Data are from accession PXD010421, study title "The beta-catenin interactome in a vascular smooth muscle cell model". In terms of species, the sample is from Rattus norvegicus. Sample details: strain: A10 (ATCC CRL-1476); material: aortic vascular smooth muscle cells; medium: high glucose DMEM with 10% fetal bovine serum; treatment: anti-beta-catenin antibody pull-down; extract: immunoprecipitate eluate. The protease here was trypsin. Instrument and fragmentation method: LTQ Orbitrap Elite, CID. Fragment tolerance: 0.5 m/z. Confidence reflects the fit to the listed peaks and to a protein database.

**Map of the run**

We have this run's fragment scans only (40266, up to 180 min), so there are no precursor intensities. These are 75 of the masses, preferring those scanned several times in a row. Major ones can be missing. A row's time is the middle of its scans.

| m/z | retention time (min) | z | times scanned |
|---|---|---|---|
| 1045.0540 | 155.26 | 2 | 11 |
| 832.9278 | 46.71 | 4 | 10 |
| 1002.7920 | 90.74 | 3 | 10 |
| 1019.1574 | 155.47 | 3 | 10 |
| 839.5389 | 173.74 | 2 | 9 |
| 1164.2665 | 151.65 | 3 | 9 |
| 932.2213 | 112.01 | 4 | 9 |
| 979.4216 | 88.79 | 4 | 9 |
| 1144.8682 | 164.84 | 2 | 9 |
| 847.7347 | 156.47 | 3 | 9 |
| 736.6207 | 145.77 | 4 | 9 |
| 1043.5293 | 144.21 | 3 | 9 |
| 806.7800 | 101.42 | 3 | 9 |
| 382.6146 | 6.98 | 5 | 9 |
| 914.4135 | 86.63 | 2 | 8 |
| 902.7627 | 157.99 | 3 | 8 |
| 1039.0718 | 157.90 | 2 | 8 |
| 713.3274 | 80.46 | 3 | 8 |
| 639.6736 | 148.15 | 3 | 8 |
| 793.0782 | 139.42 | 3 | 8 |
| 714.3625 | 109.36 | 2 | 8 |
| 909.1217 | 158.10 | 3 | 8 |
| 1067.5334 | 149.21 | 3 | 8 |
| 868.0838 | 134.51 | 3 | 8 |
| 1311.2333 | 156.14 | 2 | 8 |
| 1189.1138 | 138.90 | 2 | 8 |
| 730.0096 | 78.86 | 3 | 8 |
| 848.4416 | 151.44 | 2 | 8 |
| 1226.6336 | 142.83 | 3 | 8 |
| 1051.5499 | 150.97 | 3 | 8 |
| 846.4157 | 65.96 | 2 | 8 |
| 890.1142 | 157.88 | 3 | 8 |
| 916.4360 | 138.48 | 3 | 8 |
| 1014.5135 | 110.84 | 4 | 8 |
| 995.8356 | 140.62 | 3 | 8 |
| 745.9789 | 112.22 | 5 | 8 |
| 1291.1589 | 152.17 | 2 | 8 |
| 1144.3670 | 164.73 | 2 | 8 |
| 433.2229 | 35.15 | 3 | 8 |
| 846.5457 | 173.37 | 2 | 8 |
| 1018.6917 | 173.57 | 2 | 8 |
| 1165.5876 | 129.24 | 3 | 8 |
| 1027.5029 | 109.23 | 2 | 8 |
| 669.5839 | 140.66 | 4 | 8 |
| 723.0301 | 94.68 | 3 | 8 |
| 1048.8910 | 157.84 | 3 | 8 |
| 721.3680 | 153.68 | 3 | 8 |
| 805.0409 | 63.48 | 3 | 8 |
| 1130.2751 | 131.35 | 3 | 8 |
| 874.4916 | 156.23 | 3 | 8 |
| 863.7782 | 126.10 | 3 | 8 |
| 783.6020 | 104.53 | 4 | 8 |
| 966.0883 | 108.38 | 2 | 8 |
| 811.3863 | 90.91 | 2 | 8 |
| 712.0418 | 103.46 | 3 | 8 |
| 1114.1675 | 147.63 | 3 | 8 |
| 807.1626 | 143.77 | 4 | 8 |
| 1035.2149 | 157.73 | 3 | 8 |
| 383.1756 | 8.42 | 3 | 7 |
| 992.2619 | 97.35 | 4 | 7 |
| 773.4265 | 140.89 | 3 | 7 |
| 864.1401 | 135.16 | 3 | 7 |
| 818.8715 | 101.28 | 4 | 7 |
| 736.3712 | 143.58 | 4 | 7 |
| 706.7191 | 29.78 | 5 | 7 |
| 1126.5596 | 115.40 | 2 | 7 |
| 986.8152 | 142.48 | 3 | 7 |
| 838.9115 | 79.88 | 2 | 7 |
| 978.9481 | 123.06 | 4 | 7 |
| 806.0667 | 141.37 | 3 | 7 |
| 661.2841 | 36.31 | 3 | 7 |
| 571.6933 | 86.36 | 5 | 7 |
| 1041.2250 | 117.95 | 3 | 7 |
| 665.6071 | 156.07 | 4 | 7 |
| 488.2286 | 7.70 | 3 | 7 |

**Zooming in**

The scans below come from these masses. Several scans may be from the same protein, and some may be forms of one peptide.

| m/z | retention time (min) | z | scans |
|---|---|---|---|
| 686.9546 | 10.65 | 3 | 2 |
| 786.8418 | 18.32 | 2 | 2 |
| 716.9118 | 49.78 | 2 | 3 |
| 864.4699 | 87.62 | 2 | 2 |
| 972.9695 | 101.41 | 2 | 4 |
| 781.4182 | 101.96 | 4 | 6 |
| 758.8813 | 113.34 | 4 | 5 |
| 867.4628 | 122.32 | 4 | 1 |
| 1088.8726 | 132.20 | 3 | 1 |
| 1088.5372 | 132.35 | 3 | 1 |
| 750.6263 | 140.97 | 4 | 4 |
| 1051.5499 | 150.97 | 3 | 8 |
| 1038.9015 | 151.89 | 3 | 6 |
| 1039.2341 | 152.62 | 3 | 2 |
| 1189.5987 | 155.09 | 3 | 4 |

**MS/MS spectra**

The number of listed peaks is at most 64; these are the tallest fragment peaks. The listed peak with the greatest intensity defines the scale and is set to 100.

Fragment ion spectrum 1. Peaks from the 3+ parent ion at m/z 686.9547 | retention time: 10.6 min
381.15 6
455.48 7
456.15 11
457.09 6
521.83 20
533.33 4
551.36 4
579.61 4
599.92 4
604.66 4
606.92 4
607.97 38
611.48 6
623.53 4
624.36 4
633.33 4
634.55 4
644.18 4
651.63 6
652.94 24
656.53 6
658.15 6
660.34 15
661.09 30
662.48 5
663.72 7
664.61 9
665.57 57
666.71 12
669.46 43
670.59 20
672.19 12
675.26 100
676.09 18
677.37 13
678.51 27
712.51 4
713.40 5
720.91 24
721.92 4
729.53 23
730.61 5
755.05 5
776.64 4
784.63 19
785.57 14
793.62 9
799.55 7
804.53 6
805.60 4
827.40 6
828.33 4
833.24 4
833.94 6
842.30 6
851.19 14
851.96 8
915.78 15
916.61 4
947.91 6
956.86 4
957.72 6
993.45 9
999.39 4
Fragment ions: {"y5": 533.33, "y9++": 521.83, "y11++ +GD": 607.97, "y12++ +D": 665.57, "y13++ +Q": 729.53, "y14++ +Q": 793.62, "y15++ +D": 851.19, "y16++ +E": 915.78, "b4-H2O": 456.15}
Peptide call: QTEDQQDGDDQEHVTGEK
Confidence: high

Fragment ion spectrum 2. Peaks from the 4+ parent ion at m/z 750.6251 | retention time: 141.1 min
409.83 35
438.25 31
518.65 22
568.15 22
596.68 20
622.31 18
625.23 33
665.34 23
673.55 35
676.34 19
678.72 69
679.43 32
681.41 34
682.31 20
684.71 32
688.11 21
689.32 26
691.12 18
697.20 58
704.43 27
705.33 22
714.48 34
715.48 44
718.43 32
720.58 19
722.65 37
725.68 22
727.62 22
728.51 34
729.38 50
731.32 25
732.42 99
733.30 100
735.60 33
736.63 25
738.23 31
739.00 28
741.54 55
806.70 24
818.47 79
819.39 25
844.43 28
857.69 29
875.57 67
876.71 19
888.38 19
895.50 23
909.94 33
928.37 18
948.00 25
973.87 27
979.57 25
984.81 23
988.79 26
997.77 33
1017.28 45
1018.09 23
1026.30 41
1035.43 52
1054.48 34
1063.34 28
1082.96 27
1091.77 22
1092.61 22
Fragment ions: nothing assigned
Peptide call: no reliable match

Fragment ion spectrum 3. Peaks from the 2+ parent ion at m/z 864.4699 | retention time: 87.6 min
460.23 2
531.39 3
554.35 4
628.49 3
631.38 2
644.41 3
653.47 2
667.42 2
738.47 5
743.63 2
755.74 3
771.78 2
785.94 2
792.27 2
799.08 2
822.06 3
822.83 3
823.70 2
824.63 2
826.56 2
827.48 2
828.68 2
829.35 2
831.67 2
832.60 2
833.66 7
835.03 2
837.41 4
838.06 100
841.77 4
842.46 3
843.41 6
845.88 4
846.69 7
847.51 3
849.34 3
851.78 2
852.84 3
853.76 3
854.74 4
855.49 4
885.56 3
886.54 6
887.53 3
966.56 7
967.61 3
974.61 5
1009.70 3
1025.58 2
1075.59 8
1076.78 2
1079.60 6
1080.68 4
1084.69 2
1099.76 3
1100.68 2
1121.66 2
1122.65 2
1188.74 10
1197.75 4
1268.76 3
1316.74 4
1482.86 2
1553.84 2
Fragment ions: {"y4": 460.23, "y5 +A": 531.39, "y6 +I": 644.41, "y9 +DSQ": 974.61, "y10 +T": 1075.59, "y11 +L": 1188.74, "y12 +Q": 1316.74, "b6": 653.47, "b10": 1084.69, "b11 +I": 1197.75, "b12 +A": 1268.76, "b14 +DV": 1482.86, "b15 +A": 1553.84, "y8-NH3": 842.46, "y10 iso1": 1076.78}
Peptide call: NALLQLTDSQIADVAR
Confidence: high

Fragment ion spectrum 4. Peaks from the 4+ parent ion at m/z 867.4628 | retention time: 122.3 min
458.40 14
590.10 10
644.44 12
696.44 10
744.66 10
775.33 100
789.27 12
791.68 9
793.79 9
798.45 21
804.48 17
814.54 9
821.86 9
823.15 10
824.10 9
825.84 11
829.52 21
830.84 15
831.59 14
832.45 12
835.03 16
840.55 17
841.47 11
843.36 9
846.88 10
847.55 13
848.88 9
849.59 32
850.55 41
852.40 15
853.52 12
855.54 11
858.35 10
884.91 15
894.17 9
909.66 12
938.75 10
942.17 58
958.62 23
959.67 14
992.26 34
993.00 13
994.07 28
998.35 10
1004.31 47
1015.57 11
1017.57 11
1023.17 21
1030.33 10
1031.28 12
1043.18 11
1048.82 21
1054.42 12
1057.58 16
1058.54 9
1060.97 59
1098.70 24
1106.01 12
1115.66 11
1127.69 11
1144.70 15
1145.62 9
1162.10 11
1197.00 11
Fragment ions: {"y4": 458.40, "y5 +W": 644.44, "y7 +NA": 829.52, "y8 +E": 958.62, "y9 +V": 1057.58, "y10 +S": 1144.70, "y15++": 850.55, "b17++": 992.26, "b18++ +I": 1048.82, "b20++ +NL": 1162.10, "b25+++": 942.17, "b26+++ +W": 1004.31, "b28+++ +GI": 1060.97, "y10-NH3": 1127.69, "b20+++ or b13++": 775.33, "y9 iso1": 1058.54, "y10 iso1": 1145.62}
Peptide call: [Carbamidomethyl]-HVILGTQQFKPNEFASQINLSVENAWGILR
Confidence: very low
Competing matches: H[Carbamidomethyl]VILGTQQFKPNEFASQINLSVENAWGILR (very low)

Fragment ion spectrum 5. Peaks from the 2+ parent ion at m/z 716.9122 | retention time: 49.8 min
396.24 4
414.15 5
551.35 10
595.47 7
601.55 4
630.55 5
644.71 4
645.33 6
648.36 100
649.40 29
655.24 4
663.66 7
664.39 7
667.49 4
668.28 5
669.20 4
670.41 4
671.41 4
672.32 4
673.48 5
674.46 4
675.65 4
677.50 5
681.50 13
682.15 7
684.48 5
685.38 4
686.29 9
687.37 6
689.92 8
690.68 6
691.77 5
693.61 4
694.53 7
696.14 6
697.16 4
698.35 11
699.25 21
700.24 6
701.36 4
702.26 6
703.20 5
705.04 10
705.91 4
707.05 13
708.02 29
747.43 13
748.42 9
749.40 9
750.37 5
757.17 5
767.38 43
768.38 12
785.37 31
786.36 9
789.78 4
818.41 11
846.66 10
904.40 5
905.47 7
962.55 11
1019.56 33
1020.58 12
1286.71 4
Fragment ions: {"y5": 551.35, "y6 +P": 648.36, "y7 +V": 747.43, "y8 +A": 818.41, "y9 +S": 905.47, "y10 +G": 962.55, "y11 +G": 1019.56, "y13++ +GI": 595.47, "b5": 414.15, "b9": 686.29, "b10 +V": 785.37, "b15": 1286.71, "b5-H2O": 396.24, "b9-H2O": 668.28, "b10-H2O": 767.38, "parent-H2O++": 708.02, "y6 iso1": 649.40, "b10-H2O iso1": 768.38, "b10 iso1": 786.36, "y11 iso1": 1020.58}
Peptide call: GSVGIGGSAVPPPPIK
Confidence: high

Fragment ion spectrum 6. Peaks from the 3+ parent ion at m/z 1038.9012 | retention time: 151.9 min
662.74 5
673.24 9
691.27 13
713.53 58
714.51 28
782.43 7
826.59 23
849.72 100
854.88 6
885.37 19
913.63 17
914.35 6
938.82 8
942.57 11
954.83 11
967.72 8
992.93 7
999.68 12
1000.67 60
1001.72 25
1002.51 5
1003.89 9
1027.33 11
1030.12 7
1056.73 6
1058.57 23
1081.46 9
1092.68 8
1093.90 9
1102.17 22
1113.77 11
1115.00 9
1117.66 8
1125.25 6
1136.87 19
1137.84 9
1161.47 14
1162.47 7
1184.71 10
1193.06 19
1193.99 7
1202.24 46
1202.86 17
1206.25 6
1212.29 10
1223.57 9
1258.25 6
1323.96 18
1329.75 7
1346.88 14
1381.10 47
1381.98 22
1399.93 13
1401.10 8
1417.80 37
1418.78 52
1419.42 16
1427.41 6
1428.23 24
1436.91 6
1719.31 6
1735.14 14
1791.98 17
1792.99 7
Fragment ions: {"y6": 713.53, "y7 +L": 826.59, "y8 +S": 913.63, "y9 +S": 1000.67, "y10 +I": 1113.77, "y12 +PI": 1323.96, "y12++": 662.74, "y13++ +G": 691.27, "y16++ +PGY": 849.72, "y17++ +A": 885.37, "y19++ +DN": 999.68, "y20++ +Y": 1081.46, "b10": 1117.66, "b12 +DN": 1346.88, "b13 +A": 1417.80, "b17": 1791.98, "b27++": 1427.41, "b12-NH3": 1329.75, "b21-H2O++": 1092.68, "y25++ or y13": 1381.10, "y6 iso1": 714.51, "b17 iso1": 1792.99}
Peptide call: LVAAPLFELYDNAPGYGPIISSLPQLLSR
Confidence: fairly high

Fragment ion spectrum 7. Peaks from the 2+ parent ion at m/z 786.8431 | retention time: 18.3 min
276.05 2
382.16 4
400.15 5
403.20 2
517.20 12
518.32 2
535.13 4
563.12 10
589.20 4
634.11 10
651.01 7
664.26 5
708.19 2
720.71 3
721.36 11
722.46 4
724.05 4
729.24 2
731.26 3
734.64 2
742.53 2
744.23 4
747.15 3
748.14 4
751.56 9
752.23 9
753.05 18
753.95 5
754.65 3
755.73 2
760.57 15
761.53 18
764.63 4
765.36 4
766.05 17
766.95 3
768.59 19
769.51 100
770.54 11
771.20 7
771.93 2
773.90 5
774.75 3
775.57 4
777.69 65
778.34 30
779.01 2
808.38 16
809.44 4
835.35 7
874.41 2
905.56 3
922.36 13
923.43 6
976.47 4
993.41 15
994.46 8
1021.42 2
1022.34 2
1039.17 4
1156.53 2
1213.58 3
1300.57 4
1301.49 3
Fragment ions: {"y3 +NNR": 403.20, "y4 +N": 517.20, "y5 +F": 664.26, "y6 +G": 721.36, "y7 +S": 808.38, "y8 +N": 922.36, "y9 +A": 993.41, "y10 +Y": 1156.53, "y11 +G": 1213.58, "y12 +S": 1300.57, "b7": 765.36, "y9-NH3": 976.47, "b4-NH3": 400.15, "b5-NH3": 563.12, "b6-NH3": 634.11, "b8-NH3": 835.35, "parent-H2O++": 777.69, "y4 iso1": 518.32, "y6 iso1": 722.46, "y7 iso1": 809.44, "y8 iso1": 923.43, "y9 iso1": 994.46, "y12 iso1": 1301.49}
Peptide call: [Carbamidomethyl]-QSSGYANSGFNNNR
Confidence: medium

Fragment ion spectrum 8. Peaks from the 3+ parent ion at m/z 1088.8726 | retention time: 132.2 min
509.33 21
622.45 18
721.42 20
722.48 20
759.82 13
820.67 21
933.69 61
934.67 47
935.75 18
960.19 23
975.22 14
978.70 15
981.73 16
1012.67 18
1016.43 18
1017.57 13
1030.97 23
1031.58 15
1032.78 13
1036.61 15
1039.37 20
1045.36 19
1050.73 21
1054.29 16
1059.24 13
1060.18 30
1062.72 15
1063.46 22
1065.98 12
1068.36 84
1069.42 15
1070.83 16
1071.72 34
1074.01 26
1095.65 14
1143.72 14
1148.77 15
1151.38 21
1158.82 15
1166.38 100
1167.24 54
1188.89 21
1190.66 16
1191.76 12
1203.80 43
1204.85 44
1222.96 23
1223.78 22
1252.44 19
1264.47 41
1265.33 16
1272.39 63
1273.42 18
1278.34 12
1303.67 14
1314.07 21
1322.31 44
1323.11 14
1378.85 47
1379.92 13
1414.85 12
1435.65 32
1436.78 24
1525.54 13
Fragment ions: {"y4": 509.33, "y5 +L": 622.45, "y6 +V": 721.42, "y7 +V": 820.67, "y8 +I": 933.69, "y11 +GN[Deamidated]V": 1204.85, "y12 +V": 1303.67, "b13": 1414.85, "b19++": 1030.97, "b22++ +GN[Deamidated]V": 1166.38, "b25++ +IVV": 1322.31, "b26++ +L": 1378.85, "b27++ +N": 1435.65, "b20-H2O++": 1050.73}
Peptide call: SEDIYEIIGHEGADSETDVGN[Deamidated]VIVVLNTFK
Confidence: low
Competing matches: SEDIYEIIGHEGADSETDVGNVIVVLNTFK with an M+1 precursor (low)

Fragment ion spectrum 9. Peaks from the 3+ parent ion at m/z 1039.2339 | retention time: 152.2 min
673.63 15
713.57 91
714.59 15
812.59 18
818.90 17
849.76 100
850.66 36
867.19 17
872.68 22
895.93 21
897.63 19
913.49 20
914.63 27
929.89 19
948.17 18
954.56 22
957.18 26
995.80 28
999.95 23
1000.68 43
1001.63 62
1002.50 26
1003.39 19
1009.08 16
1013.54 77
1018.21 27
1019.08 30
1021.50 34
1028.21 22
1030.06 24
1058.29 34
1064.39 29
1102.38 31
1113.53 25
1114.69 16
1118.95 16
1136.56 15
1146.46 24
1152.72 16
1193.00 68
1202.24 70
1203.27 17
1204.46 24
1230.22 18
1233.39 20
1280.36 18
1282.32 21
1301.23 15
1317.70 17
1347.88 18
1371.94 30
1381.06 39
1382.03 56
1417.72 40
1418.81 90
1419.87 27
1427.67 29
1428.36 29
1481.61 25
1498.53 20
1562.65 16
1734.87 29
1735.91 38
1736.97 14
Fragment ions: {"y6": 713.57, "y8 +SL": 913.49, "y9 +S": 1000.68, "y10 +I": 1113.53, "y16++": 849.76, "y19++ +DNA": 999.95, "b9": 954.56, "b13": 1417.72, "b16 +PGY": 1734.87, "b19++ +GPI": 1001.63, "b20++ +I": 1058.29, "b27++": 1427.67, "b23-H2O++": 1193.00, "y13 or y25++": 1381.06, "y6 iso1": 714.59, "y10 iso1": 1114.69, "b16 iso1": 1735.91}
Peptide call: LVAAPLFELYDNAPGYGPIISSLPQLLSR with an M+1 precursor
Confidence: medium
Competing matches: LVAAPLFELYDN[Deamidated]APGYGPIISSLPQLLSR (very low)

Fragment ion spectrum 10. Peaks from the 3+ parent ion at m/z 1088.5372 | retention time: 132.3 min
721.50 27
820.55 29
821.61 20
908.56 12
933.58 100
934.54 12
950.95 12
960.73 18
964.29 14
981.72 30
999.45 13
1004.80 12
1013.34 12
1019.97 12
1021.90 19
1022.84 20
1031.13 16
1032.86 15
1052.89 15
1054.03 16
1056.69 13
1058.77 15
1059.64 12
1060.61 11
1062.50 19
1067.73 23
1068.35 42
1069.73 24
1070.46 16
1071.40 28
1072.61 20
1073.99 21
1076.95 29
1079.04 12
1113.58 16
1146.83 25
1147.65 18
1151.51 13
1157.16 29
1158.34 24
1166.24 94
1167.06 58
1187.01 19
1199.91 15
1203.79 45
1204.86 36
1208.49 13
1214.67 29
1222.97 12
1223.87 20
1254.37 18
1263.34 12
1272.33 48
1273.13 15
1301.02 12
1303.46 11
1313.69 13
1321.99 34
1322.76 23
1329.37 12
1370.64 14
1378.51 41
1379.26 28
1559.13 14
Fragment ions: {"y6": 721.50, "y7 +V": 820.55, "y8 +I": 933.58, "y10 +NV": 1146.83, "y11 +G": 1203.79, "b18++": 981.72, "b19++ +V": 1031.13, "b22++ +GNV": 1166.24, "b24++ +IV": 1272.33, "b25++ +V": 1321.99, "b26++ +L": 1378.51, "b24-H2O++": 1263.34, "y8 iso1": 934.54, "y10 iso1": 1147.65, "y11 iso1": 1204.86}
Peptide call: SEDIYEIIGHEGADSETDVGNVIVVLNTFK
Confidence: fairly high

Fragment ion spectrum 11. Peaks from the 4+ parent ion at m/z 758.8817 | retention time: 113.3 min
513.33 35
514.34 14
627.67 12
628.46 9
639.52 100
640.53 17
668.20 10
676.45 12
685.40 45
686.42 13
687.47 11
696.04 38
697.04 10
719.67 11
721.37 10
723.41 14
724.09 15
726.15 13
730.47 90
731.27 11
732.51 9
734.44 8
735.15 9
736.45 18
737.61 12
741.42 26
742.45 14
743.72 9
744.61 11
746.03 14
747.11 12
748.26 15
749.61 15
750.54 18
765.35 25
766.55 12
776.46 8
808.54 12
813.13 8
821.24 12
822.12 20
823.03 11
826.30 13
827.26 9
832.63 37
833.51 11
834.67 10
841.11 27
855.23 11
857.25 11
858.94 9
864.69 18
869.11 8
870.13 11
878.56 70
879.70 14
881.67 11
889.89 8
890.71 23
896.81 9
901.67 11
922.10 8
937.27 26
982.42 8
Fragment ions: {"y4": 513.33, "y11++": 639.52, "y12++ +L": 696.04, "y14++ +C[Carbamidomethyl]I": 832.63, "y15++ +D": 889.89, "b14++": 685.40, "b15++ +C[Carbamidomethyl]": 765.35, "b16++ +I": 822.12, "b17++ +L": 878.56, "y4 iso1": 514.34}
Peptide call: DGSASGTTLLEALDC[Carbamidomethyl]ILPPTRPTDKPLR with a calcium ion in place of two protons (+37.947 Da); the site is not settled
Confidence: low

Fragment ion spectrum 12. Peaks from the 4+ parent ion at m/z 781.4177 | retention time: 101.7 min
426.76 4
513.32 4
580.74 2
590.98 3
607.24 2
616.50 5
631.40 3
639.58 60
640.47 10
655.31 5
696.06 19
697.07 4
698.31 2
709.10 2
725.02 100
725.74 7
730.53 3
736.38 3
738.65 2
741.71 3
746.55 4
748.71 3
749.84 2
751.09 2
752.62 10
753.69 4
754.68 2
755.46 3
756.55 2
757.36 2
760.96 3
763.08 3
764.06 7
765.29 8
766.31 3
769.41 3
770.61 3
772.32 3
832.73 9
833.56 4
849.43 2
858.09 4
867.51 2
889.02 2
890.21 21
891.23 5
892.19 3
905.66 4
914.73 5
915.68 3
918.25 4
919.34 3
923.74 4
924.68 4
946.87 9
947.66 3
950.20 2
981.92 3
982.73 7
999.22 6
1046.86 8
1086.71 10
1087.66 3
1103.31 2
Fragment ions: {"y4": 513.32, "y11++": 639.58, "y12++ +L": 696.06, "y13++ +I": 752.62, "y15++ +DC[Carbamidomethyl]": 890.21, "y16++ +L": 946.87, "y18++ +EA": 1046.86, "y14++ or b24+++": 832.73}
Peptide call: KDGSASGTTLLEALDC[Carbamidomethyl]ILPPTRPTDKPLR
Confidence: high

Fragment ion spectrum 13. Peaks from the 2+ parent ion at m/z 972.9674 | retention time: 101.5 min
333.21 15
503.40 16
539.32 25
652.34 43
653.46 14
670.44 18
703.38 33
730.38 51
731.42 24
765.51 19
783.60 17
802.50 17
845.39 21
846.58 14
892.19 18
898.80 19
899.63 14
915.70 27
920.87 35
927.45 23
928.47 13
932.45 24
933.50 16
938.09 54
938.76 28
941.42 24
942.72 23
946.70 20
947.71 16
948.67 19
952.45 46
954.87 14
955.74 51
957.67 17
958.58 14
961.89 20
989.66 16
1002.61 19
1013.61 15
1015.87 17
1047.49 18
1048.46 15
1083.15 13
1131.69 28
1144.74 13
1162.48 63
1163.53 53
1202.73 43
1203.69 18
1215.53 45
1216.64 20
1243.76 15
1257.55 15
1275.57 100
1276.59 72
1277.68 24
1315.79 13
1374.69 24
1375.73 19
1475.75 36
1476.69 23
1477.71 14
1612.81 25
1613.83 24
Fragment ions: {"y2 +WK": 333.21, "y5 +PNW": 730.38, "y6 +D": 845.39, "y7 +S": 932.45, "y8 +D": 1047.49, "y9 +D": 1162.48, "y10 +L": 1275.57, "y11 +V": 1374.69, "y12 +T": 1475.75, "b7": 670.44, "b8 +L": 783.60, "b10 +DD": 1013.61, "b12 +SD": 1215.53, "b15 +PNW": 1612.81, "y10-H2O": 1257.55, "b7-H2O": 652.34, "b8-H2O": 765.51, "b7-H2O iso1": 653.46, "y5 iso1": 731.42, "y6 iso1": 846.58, "y7 iso1": 933.50, "y8 iso1": 1048.46, "y9 iso1": 1163.53, "b12 iso1": 1216.64, "y10 iso1": 1276.59, "y11 iso1": 1375.73, "y12 iso1": 1476.69, "b15 iso1": 1613.83}
Peptide call: AGEVITVLDDSDPNWWK
Confidence: high

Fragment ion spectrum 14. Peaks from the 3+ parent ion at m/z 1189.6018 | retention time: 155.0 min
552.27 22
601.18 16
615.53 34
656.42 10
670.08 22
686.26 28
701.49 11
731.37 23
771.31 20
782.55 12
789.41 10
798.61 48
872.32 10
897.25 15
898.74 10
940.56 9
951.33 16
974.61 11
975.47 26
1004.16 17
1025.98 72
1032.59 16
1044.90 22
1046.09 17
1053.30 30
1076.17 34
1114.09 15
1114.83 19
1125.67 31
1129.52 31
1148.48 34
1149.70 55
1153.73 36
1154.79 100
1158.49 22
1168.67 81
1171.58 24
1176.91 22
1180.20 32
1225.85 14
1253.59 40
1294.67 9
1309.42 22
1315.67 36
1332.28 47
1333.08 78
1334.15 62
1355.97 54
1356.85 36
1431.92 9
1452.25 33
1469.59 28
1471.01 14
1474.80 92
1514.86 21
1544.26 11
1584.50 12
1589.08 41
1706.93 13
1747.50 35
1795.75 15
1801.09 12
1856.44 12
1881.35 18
Fragment ions: nothing assigned
Peptide call: no reliable match

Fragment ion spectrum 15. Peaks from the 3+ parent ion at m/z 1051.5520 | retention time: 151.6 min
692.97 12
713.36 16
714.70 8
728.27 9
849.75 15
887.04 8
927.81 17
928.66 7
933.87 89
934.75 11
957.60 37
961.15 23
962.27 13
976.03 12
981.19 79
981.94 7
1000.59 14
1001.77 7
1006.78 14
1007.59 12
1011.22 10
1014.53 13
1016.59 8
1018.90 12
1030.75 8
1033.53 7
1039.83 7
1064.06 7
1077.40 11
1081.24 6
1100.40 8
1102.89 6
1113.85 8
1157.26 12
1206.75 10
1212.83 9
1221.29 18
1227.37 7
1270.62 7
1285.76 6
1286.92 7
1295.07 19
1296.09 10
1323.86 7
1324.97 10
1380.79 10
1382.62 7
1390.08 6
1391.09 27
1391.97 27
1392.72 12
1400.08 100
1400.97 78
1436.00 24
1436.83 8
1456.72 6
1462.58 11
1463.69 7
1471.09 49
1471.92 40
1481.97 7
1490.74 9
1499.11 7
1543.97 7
Against scan 6, this peptide measures about 37.95 Da heavier. The peaks in common include that scan's y6, y9, y10, y12 and y16++. Moved by the same mass, divided by the ion's charge: scan 6's y19++ to 1018.90, y20++ to 1100.40.
Fragment ions: {"y6": 713.36, "y9 +SSL": 1000.59, "y10 +I": 1113.85, "y12 +PI": 1323.86, "y13 +G": 1380.79, "y14 +Y": 1543.97, "y16++ +PG": 849.75, "y19++ +D[Cation:K]NA": 1018.90, "y20++ +Y": 1100.40, "y22++ +EL": 1221.29, "y23++ +F": 1295.07, "y25++ +PL": 1400.08, "y27++ +AA": 1471.09, "b11": 1270.62, "b16++": 887.04, "b20++": 1077.40, "y23-H2O++": 1285.76, "y9 iso1": 1001.77}
Peptide call: LVAAPLFELYDNAPGYGPIISSLPQLLSR plus a potassium ion in place of a proton (+37.956 Da), site not determined
Confidence: fairly high

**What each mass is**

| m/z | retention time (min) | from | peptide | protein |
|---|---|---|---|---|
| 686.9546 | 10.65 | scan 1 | QTEDQQDGDDQEHVTGEK | Gnl3 |
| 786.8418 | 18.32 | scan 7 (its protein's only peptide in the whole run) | [Carbamidomethyl]-QSSGYANSGFNNNR (uncertain) | Ddx3x, if the peptide is right (rests on one peptide) |
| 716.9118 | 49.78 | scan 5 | GSVGIGGSAVPPPPIK | Ythdf3 |
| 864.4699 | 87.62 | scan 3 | NALLQLTDSQIADVAR | Snrnp200 |
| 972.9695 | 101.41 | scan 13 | AGEVITVLDDSDPNWWK | Stam |
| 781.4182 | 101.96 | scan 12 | KDGSASGTTLLEALDC[Carbamidomethyl]ILPPTRPTDKPLR | Eef1a1 |
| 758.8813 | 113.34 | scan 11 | DGSASGTTLLEALDC[Carbamidomethyl]ILPPTRPTDKPLR and a calcium ion in place of two protons (+37.947 Da), position not fixed by the fragments (only a guess) | Eef1a1, if the peptide is right |
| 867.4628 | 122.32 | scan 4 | [Carbamidomethyl]-HVILGTQQFKPNEFASQINLSVENAWGILR (only a guess) | Eif3d, if the peptide is right |
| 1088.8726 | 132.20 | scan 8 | SEDIYEIIGHEGADSETDVGN[Deamidated]VIVVLNTFK (uncertain) | UDP-glucose glycoprotein glucosyltransferase 2 (A0A8I6AAP2) |
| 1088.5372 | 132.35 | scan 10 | SEDIYEIIGHEGADSETDVGNVIVVLNTFK | UDP-glucose glycoprotein glucosyltransferase 2 (A0A8I6AAP2) |
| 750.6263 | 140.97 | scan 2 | unassigned | - |
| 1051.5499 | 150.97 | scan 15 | LVAAPLFELYDNAPGYGPIISSLPQLLSR + a potassium ion in place of a proton (+37.956 Da) (site open) | Nudt21 |
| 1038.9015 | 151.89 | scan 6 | LVAAPLFELYDNAPGYGPIISSLPQLLSR | Nudt21 |
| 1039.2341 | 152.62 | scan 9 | LVAAPLFELYDNAPGYGPIISSLPQLLSR with an M+1 precursor (uncertain) | Nudt21 |
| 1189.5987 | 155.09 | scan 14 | unassigned | - |